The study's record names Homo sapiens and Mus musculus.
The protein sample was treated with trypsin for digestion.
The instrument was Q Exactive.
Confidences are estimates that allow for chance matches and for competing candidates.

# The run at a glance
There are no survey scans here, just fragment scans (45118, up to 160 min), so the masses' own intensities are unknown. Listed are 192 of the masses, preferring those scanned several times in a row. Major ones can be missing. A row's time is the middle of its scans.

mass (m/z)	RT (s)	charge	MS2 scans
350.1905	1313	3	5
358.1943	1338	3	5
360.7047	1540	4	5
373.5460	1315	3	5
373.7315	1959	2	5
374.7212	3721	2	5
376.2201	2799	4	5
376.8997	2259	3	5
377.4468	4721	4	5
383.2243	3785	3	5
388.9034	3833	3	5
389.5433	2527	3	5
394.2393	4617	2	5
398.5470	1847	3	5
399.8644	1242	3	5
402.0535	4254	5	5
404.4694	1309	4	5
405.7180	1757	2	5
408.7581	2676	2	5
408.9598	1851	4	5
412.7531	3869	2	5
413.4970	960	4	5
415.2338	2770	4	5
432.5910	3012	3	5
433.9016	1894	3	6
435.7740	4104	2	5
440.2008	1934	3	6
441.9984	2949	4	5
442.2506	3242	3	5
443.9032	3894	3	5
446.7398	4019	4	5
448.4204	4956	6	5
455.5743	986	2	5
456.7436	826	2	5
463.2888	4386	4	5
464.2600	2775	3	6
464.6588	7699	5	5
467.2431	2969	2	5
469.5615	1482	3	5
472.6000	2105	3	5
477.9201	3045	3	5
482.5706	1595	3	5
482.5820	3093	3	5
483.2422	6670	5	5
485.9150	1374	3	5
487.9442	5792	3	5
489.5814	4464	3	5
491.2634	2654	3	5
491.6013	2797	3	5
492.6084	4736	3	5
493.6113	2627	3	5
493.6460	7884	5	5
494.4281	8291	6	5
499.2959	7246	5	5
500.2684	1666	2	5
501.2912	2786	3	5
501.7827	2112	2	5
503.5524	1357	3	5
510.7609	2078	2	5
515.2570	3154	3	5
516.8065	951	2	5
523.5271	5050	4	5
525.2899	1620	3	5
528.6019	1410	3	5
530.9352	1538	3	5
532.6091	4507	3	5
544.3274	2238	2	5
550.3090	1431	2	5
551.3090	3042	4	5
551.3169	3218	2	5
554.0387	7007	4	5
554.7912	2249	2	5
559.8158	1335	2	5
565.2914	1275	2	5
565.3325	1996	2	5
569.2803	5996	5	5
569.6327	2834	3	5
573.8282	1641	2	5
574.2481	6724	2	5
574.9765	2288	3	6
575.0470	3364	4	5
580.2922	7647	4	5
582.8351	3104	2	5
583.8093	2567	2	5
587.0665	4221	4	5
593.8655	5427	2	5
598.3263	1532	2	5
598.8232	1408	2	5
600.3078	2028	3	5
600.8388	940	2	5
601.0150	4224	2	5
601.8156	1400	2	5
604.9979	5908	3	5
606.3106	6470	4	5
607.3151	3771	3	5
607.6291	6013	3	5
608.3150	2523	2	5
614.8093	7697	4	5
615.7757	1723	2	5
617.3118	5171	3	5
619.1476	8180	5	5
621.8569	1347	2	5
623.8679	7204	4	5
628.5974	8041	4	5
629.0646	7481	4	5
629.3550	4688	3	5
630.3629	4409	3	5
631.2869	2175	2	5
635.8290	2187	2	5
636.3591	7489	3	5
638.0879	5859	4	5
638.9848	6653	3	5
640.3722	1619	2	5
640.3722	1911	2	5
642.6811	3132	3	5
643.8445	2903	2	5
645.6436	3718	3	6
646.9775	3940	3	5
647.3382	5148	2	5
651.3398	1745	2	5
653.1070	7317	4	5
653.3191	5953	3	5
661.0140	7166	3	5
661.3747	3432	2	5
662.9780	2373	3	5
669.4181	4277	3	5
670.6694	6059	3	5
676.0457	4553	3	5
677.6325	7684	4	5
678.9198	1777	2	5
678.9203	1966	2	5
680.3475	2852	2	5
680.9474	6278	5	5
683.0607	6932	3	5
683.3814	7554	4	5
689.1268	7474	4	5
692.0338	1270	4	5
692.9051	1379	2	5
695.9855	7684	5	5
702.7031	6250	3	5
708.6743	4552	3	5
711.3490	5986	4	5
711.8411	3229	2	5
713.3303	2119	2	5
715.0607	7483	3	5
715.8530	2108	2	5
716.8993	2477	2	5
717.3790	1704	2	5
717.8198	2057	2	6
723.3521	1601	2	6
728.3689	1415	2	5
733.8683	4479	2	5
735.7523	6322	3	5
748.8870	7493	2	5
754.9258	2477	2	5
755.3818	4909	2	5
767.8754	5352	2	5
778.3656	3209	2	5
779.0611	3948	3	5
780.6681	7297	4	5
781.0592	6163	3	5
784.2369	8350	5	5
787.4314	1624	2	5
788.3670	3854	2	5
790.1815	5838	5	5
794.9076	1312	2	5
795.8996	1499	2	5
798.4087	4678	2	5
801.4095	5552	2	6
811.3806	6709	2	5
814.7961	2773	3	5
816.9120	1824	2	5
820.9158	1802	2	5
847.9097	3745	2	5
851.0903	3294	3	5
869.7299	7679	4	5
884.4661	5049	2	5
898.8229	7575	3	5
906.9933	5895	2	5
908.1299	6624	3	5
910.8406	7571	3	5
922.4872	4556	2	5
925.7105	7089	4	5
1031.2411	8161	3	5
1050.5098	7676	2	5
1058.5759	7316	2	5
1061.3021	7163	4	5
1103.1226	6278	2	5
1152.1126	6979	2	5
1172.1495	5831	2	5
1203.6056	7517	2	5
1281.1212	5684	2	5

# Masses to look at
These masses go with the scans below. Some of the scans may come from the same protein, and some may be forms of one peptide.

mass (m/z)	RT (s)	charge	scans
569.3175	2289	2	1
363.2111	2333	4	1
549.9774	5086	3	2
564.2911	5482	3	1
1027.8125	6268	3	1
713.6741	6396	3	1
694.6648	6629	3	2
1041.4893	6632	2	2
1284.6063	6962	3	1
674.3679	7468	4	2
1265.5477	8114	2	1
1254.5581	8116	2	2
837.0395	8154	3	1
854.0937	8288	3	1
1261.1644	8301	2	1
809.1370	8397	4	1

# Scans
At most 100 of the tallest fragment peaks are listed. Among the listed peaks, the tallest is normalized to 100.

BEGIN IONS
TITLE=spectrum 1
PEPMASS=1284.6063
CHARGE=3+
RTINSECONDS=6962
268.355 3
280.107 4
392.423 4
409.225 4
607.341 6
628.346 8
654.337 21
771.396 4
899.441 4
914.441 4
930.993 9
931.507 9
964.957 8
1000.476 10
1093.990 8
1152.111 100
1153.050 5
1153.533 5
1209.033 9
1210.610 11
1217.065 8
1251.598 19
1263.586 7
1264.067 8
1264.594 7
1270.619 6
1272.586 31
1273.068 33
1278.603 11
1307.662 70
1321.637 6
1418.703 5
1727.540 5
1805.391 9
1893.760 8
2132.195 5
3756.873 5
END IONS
Putative peptide: WIDAQREKQDLGEEETEETQQPPLGGEEPTWPK at M+1
ID confidence: high, 85%
Close rivals: WIDAQREKQDLGEEETEETQ[Deamidated]QPPLGGEEPTWPK (very low, 5%)
Deamidation and a 13C precursor both add about 1 Da.
Assignments, taking the likeliest candidate: y5 (628.35); y12++ (654.34); b7 (899.44); b15++ (914.44); b16++ (964.96); y9 (1000.48); b18++ (1093.99); y11 (1210.61); b21-H2O++ (1263.59); b21-NH3++ (1264.07); b10 (1270.62); b21++ (1272.59); p-NH3+++ (1278.60); y12 (1307.66); y13-NH3 (1418.70)

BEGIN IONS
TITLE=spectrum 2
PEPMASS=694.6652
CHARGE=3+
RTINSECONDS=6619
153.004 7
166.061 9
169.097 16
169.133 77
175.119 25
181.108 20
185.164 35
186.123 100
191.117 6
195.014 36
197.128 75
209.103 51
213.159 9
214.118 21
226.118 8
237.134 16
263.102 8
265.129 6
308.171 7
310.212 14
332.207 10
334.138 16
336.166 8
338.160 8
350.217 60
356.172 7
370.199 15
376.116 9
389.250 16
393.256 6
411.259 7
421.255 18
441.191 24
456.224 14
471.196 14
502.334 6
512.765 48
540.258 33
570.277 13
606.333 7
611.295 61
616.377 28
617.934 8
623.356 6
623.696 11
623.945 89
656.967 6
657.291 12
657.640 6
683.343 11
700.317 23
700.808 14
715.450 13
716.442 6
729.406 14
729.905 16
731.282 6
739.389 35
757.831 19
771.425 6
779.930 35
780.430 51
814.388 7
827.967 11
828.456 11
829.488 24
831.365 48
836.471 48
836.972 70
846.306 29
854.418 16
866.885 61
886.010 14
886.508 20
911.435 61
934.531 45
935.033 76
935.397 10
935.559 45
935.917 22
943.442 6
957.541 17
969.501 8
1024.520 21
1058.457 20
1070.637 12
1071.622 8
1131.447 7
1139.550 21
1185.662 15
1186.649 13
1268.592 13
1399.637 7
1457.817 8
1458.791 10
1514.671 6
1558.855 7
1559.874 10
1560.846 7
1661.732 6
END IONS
Putative peptide: IVHAFDMEDLGDKAVYCR
ID confidence: very high, 99%
Assignments: y1 (175.12); a2 (185.16); b2 (213.16); internal VHA (308.17); b3-H2O (332.21); internal AFD (334.14); b3 (350.22); internal HAF (356.17); y6++ (370.20); internal DME (376.12); b4 (421.26); y3 (441.19); y8++ (456.22); internal HAFD (471.20); y9++ (512.77); y4 (540.26); y10++ (570.28); y5 (611.30); y16+++ (623.95); y17+++ (656.97); b6 (683.34); y12++ (700.32); y6 (739.39); y13++ (757.83); b7 (814.39); y14++ (831.37); y7 (854.42); y15++ (866.89); y8 (911.44); b8 (943.44); y9 (1024.52); b9 (1058.46); y10 (1139.55); y11 (1268.59); y12 (1399.64); y13 (1514.67); y14 (1661.73)

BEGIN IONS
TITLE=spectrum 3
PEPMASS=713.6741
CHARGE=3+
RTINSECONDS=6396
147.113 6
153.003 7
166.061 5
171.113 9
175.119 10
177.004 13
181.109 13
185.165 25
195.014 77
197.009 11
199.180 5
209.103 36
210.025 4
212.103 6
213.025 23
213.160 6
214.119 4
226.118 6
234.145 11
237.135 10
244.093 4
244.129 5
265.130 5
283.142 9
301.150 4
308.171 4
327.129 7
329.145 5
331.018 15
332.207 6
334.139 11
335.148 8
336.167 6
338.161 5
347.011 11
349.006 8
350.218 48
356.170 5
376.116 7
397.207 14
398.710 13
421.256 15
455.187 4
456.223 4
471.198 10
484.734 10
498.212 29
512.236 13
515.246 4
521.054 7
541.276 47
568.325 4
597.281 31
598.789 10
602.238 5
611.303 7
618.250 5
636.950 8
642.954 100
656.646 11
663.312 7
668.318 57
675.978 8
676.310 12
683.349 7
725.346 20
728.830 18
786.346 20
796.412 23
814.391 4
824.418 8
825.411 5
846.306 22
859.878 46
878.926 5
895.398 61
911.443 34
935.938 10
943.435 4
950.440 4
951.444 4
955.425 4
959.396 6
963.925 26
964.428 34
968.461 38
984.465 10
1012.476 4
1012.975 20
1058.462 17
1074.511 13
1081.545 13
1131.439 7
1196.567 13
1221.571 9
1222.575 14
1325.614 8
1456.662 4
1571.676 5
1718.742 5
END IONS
Against scan 2, this peptide measures about 57.03 Da heavier. Recurring here: scan 2's b2, b3, b4, b6, b7, b8, b9 and y1. Moved by the same mass, divided by the ion's charge: that scan's y3 to 498.21, y4 to 597.28, y5 to 668.32, y6 to 796.41, y6++ to 398.71.
Putative peptide: IVHAFDMEDLGDKAVYC[Carbamidomethyl]R
ID confidence: very high, 99%
Assignments: internal LG (171.11); y1 (175.12); internal HA-CO (181.11); a2 (185.17); internal HA (209.10); b2 (213.16); internal VH (237.14); internal DK (244.13); internal GDK (301.15); internal VHA (308.17); b3-H2O (332.21); internal AFD (334.14); y2 (335.15); b3 (350.22); internal HAF (356.17); internal DME (376.12); y6++ (398.71); b4 (421.26); y7++ (456.22); internal HAFD (471.20); y8++ (484.73); y3 (498.21); y9++ (541.28); b5 (568.33); y4 (597.28); y10++ (598.79); y16+++ (642.95); y11++ (663.31); y5 (668.32); y17+++ (675.98); y17+++ isotope (676.31); b6 (683.35); y12++ (728.83); y13++ (786.35); y6 (796.41); b7 (814.39); y14++ (859.88); y15++ (895.40); y7 (911.44); b8 (943.44); y16++ (963.93); y16++ isotope (964.43); y8 (968.46); b9 (1058.46); y9 (1081.55); y10 (1196.57); y11 (1325.61); y12 (1456.66); y13 (1571.68); y14 (1718.74)

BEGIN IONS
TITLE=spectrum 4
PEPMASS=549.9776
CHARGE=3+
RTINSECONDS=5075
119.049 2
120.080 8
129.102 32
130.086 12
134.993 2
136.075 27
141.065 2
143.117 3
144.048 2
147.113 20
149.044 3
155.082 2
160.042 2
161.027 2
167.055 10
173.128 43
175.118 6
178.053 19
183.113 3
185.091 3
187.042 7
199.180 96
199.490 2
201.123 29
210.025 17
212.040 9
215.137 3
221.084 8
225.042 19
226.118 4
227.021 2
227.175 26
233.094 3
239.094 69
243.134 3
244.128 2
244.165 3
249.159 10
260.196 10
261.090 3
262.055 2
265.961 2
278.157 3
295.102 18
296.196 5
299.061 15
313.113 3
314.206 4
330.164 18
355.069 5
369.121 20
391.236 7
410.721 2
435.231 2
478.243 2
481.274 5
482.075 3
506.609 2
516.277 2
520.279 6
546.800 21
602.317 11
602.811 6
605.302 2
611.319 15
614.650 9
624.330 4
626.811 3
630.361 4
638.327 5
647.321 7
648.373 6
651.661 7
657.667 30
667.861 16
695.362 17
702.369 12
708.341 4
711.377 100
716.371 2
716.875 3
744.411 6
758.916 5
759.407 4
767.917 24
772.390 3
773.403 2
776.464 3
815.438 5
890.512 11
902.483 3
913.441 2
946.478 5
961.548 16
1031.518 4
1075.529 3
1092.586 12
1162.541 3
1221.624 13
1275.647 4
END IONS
Putative peptide: LLSLEMANKKEMLK
ID confidence: very high, 99%
Assignments: y1-H2O (129.10); y1-NH3 (130.09); y1 (147.11); internal LS-CO (173.13); internal LS-H2O (183.11); a2 (199.18); internal LS (201.12); internal LE-CO (215.14); b2 (227.18); internal EM-CO (233.09); internal LE (243.13); y2 (260.20); internal EM (261.09); b3-H2O (296.20); b3 (314.21); internal SLE (330.16); y3 (391.24); y8++ (481.27); y4 (520.28); y9++ (546.80); y10-H2O++ (602.32); y10-NH3++ (602.81); y10++ (611.32); y5-H2O (630.36); y5 (648.37); y11++ (667.86); y12-H2O++ (702.37); y12++ (711.38); y13-H2O++ (758.92); y13-NH3++ (759.41); y13++ (767.92); y6 (776.46); y7 (890.51); y8 (961.55); y9 (1092.59); y10 (1221.62)

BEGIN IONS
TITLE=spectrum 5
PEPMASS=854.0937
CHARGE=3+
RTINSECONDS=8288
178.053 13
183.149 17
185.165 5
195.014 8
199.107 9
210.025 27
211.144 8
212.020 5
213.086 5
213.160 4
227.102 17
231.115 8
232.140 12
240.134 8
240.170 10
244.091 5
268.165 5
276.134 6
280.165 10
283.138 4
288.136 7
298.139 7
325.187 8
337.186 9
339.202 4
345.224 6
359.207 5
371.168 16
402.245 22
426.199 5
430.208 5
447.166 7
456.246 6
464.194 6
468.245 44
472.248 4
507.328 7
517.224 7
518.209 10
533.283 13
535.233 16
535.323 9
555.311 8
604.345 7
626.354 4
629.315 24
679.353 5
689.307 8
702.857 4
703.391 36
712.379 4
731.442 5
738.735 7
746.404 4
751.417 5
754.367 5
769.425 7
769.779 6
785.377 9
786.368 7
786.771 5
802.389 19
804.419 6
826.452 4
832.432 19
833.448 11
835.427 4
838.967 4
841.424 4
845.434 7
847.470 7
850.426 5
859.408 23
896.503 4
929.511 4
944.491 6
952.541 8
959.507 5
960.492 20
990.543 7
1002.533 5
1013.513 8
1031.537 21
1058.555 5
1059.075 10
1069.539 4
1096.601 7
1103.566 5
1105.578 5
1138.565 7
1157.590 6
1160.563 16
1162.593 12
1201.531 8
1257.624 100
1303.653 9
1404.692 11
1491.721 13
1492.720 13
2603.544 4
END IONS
Putative peptide: QFGMAPGIGPISFPEAQEGLMGIGR
ID confidence: very high, 99%
Assignments: internal PI-CO (183.15); internal PE-CO (199.11); internal PI (211.14); internal PE (227.10); y2 (232.14); internal PGI (268.17); b2 (276.13); internal PEA (298.14); internal PGIG (325.19); internal APGI (339.20); y3 (345.22); y4 (402.25); internal PEAQ (426.20); b4-NH3 (447.17); b4 (464.19); b5-H2O (517.22); b5-NH3 (518.21); y5 (533.28); b5 (535.23); internal PGIGPI (535.32); y12++ (629.32); b7 (689.31); y7 (703.39); b8 (802.39); y8 (832.43); b9 (859.41); y9 (960.49); y10 (1031.54); b11 (1069.54); b12-H2O (1138.57); y11 (1160.56); y12 (1257.62); b13 (1303.65); y13 (1404.69); y14 (1491.72); y14 isotope (1492.72)

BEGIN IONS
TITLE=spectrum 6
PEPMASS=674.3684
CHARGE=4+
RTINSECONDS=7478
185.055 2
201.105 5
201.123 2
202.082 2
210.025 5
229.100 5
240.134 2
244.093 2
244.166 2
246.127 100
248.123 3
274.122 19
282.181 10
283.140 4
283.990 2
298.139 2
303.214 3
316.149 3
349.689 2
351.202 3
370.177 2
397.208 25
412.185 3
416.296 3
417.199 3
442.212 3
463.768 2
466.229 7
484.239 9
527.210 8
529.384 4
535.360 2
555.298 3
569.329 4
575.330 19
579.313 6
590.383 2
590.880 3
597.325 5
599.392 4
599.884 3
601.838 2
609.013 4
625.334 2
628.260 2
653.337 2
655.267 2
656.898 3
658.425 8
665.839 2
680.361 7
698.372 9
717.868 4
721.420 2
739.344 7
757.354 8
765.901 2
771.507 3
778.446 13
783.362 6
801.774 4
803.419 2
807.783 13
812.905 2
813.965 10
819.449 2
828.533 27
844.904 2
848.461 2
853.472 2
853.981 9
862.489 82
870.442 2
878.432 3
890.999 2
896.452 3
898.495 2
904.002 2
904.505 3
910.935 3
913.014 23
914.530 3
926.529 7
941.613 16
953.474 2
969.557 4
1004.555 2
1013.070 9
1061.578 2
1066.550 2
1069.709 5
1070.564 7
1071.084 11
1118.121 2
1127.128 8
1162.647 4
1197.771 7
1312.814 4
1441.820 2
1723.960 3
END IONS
Putative peptide: C[Carbamidomethyl]IPALDSLTPANEDQKIGIEIIKR
ID confidence: very high, 99%
Assignments: internal SL (201.12); internal NE (244.09); a2 (246.13); b2 (274.12); internal IPA (282.18); internal PAN (283.14); internal LDS-H2O (298.14); y2 (303.21); internal LDS (316.15); internal PALD (397.21); internal PANE (412.19); y3 (416.30); internal DSLT (417.20); b4 (442.21); internal PALDS (484.24); internal PANED (527.21); y4 (529.38); y9++ (535.36); b5 (555.30); y15+++ (575.33); y10-H2O++ (590.38); y10-NH3++ (590.88); internal PALDSL (597.33); y10++ (599.39); y16+++ (609.01); internal PANEDQ (655.27); y11++ (656.90); y5 (658.43); y12++ (721.42); b7-H2O (739.34); b7 (757.35); y6 (771.51); y13++ (778.45); y22+++ (807.78); y14++ (813.97); y7 (828.53); y15-H2O++ (853.47); y15-NH3++ (853.98); y15++ (862.49); b8 (870.44); y16-H2O++ (904.00); y16-NH3++ (904.51); y16++ (913.01); y8 (941.61); b9-H2O (953.47); y17++ (969.56); y18-NH3++ (1004.56); y18++ (1013.07); y19-H2O++ (1061.58); y9 (1069.71); y20-H2O++ (1118.12); y20++ (1127.13); y21++ (1162.65); y10 (1197.77); y11 (1312.81); y12 (1441.82); y15 (1723.96)

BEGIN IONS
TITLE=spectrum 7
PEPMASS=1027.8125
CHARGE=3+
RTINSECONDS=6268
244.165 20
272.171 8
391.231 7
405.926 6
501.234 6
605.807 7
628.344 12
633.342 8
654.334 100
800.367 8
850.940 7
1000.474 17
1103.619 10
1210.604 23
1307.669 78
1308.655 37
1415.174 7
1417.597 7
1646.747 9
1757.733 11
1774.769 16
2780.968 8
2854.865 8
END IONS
Putative peptide: EKQDLGEEETEETQQPPLGGEEPTWPK
ID confidence: high, 90%
Assignments: y2 (244.17); b4 (501.23); y11++ (605.81); y5 (628.34); y12++ (654.33); y9 (1000.47); y11 (1210.60); y12 (1307.67); b12 (1417.60); b15-NH3 (1757.73); b15 (1774.77)

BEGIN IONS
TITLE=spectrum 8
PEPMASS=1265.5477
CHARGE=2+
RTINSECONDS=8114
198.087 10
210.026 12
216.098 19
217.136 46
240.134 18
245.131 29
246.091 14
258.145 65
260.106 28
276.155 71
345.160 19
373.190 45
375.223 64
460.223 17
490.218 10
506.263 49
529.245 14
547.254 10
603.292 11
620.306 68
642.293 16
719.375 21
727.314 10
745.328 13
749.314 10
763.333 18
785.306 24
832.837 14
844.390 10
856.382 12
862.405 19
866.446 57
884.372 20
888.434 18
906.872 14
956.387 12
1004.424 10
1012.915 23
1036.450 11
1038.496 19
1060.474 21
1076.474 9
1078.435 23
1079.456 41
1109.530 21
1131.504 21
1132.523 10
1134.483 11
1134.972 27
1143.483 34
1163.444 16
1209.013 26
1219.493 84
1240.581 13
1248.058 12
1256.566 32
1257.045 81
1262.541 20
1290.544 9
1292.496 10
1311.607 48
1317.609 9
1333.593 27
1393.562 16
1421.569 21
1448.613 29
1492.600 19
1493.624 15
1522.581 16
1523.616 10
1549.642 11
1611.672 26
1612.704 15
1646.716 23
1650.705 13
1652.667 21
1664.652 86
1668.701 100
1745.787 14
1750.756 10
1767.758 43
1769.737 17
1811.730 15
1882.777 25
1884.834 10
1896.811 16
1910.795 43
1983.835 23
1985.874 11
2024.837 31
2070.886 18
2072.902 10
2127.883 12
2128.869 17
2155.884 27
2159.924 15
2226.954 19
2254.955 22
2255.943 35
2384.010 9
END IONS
Putative peptide: not identified

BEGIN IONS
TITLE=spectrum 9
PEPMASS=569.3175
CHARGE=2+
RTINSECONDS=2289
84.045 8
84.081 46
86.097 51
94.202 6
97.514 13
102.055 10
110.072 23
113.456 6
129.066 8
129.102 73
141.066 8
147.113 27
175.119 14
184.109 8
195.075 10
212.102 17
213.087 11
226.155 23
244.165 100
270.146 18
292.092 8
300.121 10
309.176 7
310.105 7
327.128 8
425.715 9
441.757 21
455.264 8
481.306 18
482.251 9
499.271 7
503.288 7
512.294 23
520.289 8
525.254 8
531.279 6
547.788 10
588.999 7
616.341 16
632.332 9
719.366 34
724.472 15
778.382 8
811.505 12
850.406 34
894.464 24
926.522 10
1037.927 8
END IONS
Putative peptide: NPDSPAKAIPK
ID confidence: very high, 99%
Assignments: imm K-NH3 (84.08); imm L/I (86.10); y1-H2O (129.10); y1 (147.11); a2 (184.11); b2-NH3 (195.08); b2 (212.10); y2-H2O (226.16); y2 (244.17); b3-NH3 (310.11); b3 (327.13); y9-NH3++ (455.26); y10-H2O++ (503.29); y10++ (512.29); y7 (724.47); y8 (811.51); b9 (894.46); y9 (926.52)

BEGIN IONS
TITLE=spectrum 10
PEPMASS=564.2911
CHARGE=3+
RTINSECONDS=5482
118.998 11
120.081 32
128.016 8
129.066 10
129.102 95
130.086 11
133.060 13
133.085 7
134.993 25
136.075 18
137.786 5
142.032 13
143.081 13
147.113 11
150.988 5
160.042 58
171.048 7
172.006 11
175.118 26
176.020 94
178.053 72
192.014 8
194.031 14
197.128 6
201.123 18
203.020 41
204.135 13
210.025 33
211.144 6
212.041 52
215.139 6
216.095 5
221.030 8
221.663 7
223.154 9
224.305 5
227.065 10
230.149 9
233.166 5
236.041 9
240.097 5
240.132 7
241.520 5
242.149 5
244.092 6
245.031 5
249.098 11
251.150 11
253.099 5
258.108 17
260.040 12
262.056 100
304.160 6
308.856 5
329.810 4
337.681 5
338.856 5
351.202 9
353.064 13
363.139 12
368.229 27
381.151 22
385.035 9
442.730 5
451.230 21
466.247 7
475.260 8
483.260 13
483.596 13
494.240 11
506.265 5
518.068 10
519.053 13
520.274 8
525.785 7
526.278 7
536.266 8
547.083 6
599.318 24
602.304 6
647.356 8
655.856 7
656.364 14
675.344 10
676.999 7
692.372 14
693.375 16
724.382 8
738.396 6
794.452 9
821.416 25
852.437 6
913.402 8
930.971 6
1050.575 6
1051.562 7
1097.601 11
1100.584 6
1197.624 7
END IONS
Putative peptide: DQHLFTKEQLFER
ID confidence: very high, 99%
Assignments: imm F (120.08); y1 (175.12); a2 (216.10); b2-NH3 (227.07); b2 (244.09); y2 (304.16); y5-H2O++ (337.68); b3-H2O (363.14); b3 (381.15); y3 (451.23); y7-H2O++ (466.25); y7++ (475.26); y11+++ (483.26); y11+++ isotope (483.60); b4 (494.24); y8++ (525.79); y9++ (599.32); y10-NH3++ (647.36); y10++ (655.86); y5-NH3 (675.34); y5 (692.37); y11++ (724.38); y6 (821.42); b7-H2O (852.44); y8 (1050.58); y9 (1197.62)

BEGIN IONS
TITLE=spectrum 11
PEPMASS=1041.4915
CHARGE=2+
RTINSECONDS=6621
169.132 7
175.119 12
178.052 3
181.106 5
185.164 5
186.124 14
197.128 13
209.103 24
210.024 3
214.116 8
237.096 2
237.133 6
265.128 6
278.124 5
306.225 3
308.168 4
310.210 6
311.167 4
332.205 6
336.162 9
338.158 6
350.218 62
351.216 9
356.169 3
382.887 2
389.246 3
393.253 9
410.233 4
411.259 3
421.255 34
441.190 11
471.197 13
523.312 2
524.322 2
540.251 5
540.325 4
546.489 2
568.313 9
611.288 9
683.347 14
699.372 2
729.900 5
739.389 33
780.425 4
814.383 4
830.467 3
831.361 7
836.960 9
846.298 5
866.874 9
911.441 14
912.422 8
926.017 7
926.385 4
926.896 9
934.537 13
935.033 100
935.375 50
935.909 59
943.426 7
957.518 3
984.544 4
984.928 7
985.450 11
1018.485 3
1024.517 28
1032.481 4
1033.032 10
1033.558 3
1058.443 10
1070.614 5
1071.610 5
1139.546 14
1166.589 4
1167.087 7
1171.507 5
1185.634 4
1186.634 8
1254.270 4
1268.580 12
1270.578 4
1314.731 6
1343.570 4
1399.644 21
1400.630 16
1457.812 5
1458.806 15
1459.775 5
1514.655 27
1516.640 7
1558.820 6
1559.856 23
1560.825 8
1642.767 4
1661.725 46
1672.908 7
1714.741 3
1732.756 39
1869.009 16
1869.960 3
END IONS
The same neutral mass as scan 2, in a different charge state and at about the same time. Recurring here: scan 2's y9, y10, y11, y12, y13, y14, y14++ and y15++.
Putative peptide: IVHAFDMEDLGDKAVYCR
ID confidence: very high, 99%
Assignments: y1 (175.12); internal HA-CO (181.11); a2 (185.16); internal HA (209.10); internal VH (237.13); y2 (278.12); internal VHA (308.17); b3-H2O (332.21); b3 (350.22); internal HAF (356.17); b4 (421.26); y3 (441.19); internal HAFD (471.20); y4 (540.25); a5 (540.33); b5 (568.31); y5 (611.29); b6 (683.35); y6 (739.39); b7 (814.38); y14++ (831.36); y15++ (866.87); y8 (911.44); y16-NH3++ (926.90); b8 (943.43); y17++ (984.93); y9 (1024.52); p-H2O++ (1032.48); b9 (1058.44); y10 (1139.55); y11 (1268.58); b12 (1343.57); y12 (1399.64); y13 (1514.66); y14 (1661.73); y15-H2O (1714.74); y15 (1732.76)

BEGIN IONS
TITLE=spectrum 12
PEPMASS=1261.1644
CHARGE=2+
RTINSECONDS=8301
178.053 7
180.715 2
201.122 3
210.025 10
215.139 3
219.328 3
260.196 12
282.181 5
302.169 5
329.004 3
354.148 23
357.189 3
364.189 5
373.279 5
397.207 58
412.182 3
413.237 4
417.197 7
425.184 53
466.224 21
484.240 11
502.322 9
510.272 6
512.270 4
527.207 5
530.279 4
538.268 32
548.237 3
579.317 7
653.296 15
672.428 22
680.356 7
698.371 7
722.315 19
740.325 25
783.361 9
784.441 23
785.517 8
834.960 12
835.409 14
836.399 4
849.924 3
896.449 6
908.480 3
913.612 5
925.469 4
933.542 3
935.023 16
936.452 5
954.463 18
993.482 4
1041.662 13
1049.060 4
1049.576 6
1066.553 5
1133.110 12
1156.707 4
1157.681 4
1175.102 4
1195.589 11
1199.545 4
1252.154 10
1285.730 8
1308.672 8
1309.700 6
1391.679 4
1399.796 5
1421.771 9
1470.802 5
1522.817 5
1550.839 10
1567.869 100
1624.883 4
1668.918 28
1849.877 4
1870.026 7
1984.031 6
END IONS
Putative peptide: C[Pyro-carbamidomethyl]IPALDSLTPANEDQKIGIEIIK
ID confidence: moderate, 75%
Close rivals: none of these (very low, 25%)
Assignments: internal SL (201.12); internal LT (215.14); y2 (260.20); internal IPA (282.18); internal SLT (302.17); b3 (354.15); y3 (373.28); internal PALD (397.21); internal PANE (412.18); internal IGIE (413.24); internal DSLT (417.20); b4 (425.18); internal PALDS (484.24); y4 (502.32); a5 (510.27); internal PANED (527.21); b5 (538.27); b6 (653.30); y6 (672.43); b7-H2O (722.32); b7 (740.33); y14++ (784.44); y7 (785.52); y15++ (834.96); b8-H2O (835.41); y8 (913.61); b17++ (925.47); y17++ (935.02); b9-H2O (936.45); b9 (954.46); y9 (1041.66); y19++ (1049.06); y21++ (1133.11); y10 (1156.71); p-H2O++ (1252.15); y11 (1285.73); y12 (1399.80); y13 (1470.80); y14-NH3 (1550.84); y14 (1567.87); y15 (1668.92); b17 (1849.88); y18 (1984.03)

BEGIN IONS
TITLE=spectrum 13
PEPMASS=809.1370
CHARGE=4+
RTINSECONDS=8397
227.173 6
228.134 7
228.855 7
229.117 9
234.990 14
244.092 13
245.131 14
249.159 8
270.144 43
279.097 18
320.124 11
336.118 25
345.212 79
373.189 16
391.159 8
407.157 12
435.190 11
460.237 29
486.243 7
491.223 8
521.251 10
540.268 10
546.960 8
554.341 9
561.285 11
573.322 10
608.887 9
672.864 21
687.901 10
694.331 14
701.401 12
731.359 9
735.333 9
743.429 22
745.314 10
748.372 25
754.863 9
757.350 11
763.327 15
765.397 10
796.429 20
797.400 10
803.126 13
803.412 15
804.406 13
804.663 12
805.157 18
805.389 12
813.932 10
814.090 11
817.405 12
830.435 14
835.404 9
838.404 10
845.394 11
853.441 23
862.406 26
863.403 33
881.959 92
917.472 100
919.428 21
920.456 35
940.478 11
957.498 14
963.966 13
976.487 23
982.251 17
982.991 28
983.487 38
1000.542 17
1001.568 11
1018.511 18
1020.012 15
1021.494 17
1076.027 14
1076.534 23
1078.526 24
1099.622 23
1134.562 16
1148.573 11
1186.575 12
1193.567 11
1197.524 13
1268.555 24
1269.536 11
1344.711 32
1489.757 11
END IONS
Putative peptide: IMQSSSEVGYDAMAGDFVNMVEKGIIDPTK at M+1
ID confidence: very high, 99%
Assignments: internal II (227.17); internal EV (229.12); internal AGD (244.09); b2 (245.13); internal YD (279.10); internal GDF (320.12); internal GYD (336.12); y3 (345.21); b3 (373.19); internal AGDF (391.16); internal GYDA (407.16); y4 (460.24); y5 (573.32); y12++ (672.86); a7 (735.33); y7 (743.43); b7-H2O (745.31); b7 (763.33); y15++ (853.44); b8 (862.41); b8 isotope (863.40); y16++ (881.96); y17++ (917.47); b9 (919.43); y18++ (982.99); y18++ isotope (983.49); y19++ (1018.51); y20++ (1076.03); y20++ isotope (1076.53); y10 (1099.62); b11 (1197.52); b12 (1268.56); y12 (1344.71)

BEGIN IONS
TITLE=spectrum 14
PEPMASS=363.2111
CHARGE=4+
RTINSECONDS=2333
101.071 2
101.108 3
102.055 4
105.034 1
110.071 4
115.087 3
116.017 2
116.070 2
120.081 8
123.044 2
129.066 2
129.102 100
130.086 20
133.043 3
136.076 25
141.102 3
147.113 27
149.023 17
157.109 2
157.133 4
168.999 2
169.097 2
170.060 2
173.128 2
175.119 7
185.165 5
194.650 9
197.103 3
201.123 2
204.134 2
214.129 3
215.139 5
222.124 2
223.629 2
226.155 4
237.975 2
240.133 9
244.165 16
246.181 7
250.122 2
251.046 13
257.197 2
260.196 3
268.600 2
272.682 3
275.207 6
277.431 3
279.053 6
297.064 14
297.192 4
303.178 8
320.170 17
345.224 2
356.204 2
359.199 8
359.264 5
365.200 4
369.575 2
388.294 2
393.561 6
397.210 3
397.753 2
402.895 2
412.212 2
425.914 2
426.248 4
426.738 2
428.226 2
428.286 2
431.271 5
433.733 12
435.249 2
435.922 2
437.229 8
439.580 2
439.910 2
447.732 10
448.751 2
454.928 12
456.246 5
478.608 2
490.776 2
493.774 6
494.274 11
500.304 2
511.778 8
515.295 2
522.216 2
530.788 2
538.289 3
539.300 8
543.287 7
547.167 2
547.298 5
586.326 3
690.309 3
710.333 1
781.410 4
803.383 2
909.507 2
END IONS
Putative peptide: RRNPDSPAKAIPK
ID confidence: very high, 99%
Assignments: imm K (101.11); y1-H2O (129.10); y1-NH3 (130.09); y1 (147.11); b2++ (157.11); b3++ (214.13); y2-H2O (226.16); y2 (244.17); internal PAK (297.19); b5++ (320.17); b10+++ (365.20); b11+++ (402.90); b7++ (412.21); y4 (428.29); b12+++ (435.25); b8++ (447.73); b9++ (511.78); b10-H2O++ (538.29); b10++ (547.30); y9-NH3 (909.51)

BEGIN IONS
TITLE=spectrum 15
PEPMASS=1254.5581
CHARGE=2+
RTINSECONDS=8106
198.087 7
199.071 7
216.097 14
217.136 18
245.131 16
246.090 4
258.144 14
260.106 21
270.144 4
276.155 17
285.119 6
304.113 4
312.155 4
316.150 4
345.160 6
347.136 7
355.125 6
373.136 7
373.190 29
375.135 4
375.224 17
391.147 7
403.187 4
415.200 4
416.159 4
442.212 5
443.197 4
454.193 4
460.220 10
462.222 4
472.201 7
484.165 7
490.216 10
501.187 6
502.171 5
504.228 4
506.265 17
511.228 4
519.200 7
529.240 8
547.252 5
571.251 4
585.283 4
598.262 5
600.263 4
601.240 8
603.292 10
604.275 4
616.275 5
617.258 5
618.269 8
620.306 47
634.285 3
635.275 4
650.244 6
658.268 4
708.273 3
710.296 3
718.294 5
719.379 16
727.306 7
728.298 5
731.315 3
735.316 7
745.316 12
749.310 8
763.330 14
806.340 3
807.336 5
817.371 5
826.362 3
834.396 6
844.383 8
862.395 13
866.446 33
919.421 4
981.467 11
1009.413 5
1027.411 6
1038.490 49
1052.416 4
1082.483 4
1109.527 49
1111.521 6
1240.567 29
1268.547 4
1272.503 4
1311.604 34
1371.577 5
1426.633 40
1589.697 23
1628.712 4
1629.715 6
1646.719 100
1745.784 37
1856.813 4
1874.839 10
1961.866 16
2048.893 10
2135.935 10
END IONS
Putative peptide: IMQSSSEVGYDAMAGDFVNMVEK
ID confidence: very high, 99%
Assignments: internal QS-H2O (198.09); internal QS (216.10); a2 (217.14); b2 (245.13); internal NM (246.09); y2-H2O (258.14); internal MQ (260.11); y2 (276.16); internal SSE (304.11); internal SEV (316.15); internal VNM (345.16); internal MQS (347.14); b3 (373.19); internal MAGD (375.14); y3 (375.22); internal SSSE (391.15); b4-H2O (442.21); b4-NH3 (443.20); b4 (460.22); y4 (506.27); b5-H2O (529.24); b5 (547.25); b6-H2O (616.28); b6-NH3 (617.26); y5 (620.31); b6 (634.29); y6 (719.38); b7-H2O (745.32); b7 (763.33); b8-H2O (844.38); b8 (862.40); y7 (866.45); b9 (919.42); y8 (981.47); y9 (1038.49); b10 (1082.48); y10 (1109.53); y11 (1240.57); b12 (1268.55); y12 (1311.60); y13 (1426.63); y14 (1589.70); y15-H2O (1628.71); y15-H2O isotope (1629.72); y15 (1646.72); y16 (1745.78); y17-H2O (1856.81); y17 (1874.84); y18 (1961.87); y19 (2048.89); y20 (2135.94)

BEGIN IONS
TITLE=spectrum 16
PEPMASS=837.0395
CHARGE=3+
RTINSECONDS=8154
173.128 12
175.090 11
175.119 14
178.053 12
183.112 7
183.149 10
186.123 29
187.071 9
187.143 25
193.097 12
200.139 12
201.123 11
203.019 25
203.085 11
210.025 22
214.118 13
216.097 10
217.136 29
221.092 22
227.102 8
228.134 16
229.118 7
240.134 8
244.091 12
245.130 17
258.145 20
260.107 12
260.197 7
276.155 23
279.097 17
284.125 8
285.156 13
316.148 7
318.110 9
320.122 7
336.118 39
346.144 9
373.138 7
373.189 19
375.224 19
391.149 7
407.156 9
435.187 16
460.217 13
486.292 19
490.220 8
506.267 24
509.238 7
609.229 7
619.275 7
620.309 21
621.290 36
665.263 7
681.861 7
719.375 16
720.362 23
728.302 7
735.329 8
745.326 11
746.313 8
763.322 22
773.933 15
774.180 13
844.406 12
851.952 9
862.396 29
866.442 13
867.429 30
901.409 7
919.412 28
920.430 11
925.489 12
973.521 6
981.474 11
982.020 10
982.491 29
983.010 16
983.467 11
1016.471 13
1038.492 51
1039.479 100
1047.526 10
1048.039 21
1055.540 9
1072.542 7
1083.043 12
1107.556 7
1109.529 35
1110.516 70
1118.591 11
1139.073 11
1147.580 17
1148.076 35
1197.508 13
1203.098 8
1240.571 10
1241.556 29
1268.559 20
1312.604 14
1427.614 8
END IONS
Putative peptide: IMQSSSEVGYDAMAGDFVN[Deamidated]MVEK
ID confidence: low, 45%
Close rivals: IMQSSSEVGYDAMAGDFVNMVEK at M+1 (low, 40%); none of these (very low, 15%)
Deamidation and a 13C precursor both add about 1 Da.
Assignments, taking the likeliest candidate: a2 (217.14); internal AGD (244.09); b2 (245.13); y2-H2O (258.15); internal MAG (260.11); y2 (276.16); internal SEV (316.15); internal DAM (318.11); internal GDF (320.12); internal GYD (336.12); internal VN[Deamidated]M (346.14); b3 (373.19); y3 (375.22); internal SSSE (391.15); internal GYDA (407.16); internal VGYD (435.19); b4 (460.22); y4 (506.27); y5 (621.29); y6 (720.36); a7 (735.33); b7-H2O (745.33); b7-NH3 (746.31); b7 (763.32); b8 (862.40); y7 (867.43); b9-H2O (901.41); b9 (919.41); y9 (1039.48); y10 (1110.52); b11 (1197.51); y11 (1241.56); b12 (1268.56); y12 (1312.60); y13 (1427.61)

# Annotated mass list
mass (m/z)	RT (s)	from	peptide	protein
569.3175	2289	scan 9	NPDSPAKAIPK	MRPS15
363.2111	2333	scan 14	RRNPDSPAKAIPK	MRPS15
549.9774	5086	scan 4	LLSLEMANKKEMLK	MRPS15
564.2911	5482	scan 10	DQHLFTKEQLFER	SPG7
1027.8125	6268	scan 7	EKQDLGEEETEETQQPPLGGEEPTWPK	SPG7
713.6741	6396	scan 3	IVHAFDMEDLGDKAVYC[Carbamidomethyl]R	CISD1
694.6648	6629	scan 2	IVHAFDMEDLGDKAVYCR	CISD1
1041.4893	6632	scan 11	IVHAFDMEDLGDKAVYCR	CISD1
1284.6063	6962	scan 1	WIDAQREKQDLGEEETEETQQPPLGGEEPTWPK at M+1	SPG7
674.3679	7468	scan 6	C[Carbamidomethyl]IPALDSLTPANEDQKIGIEIIKR	HSPD1
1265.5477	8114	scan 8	not assigned	-
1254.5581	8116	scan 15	IMQSSSEVGYDAMAGDFVNMVEK	HSPD1
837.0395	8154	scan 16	IMQSSSEVGYDAMAGDFVN[Deamidated]MVEK (uncertain)	HSPD1
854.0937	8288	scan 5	QFGMAPGIGPISFPEAQEGLMGIGR	SPG7
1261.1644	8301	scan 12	C[Pyro-carbamidomethyl]IPALDSLTPANEDQKIGIEIIK (uncertain)	HSPD1, if the peptide is right
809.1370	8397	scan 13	IMQSSSEVGYDAMAGDFVNMVEKGIIDPTK at M+1	HSPD1

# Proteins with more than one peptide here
- Scans 1, 5, 7 and 10: 4 peptides of Mitochondrial inner membrane m-AAA protease component paraplegin (SPG7, Q9UQ90). These scans cover residues 613-625, 664-688 and 763-795 of its 795 residues.
- Scans 4, 9 and 14: 3 peptides of Small ribosomal subunit protein uS15m (MRPS15, P82914). These scans cover residues 92-105 and 239-251 of its 257 residues.
- Scans 6, 13, 15 and 16: 3 peptides of 60 kDa heat shock protein, mitochondrial (HSPD1, P10809). These scans cover residues 447-470 and 494-523 of its 573 residues. Scan 12 may belong here too.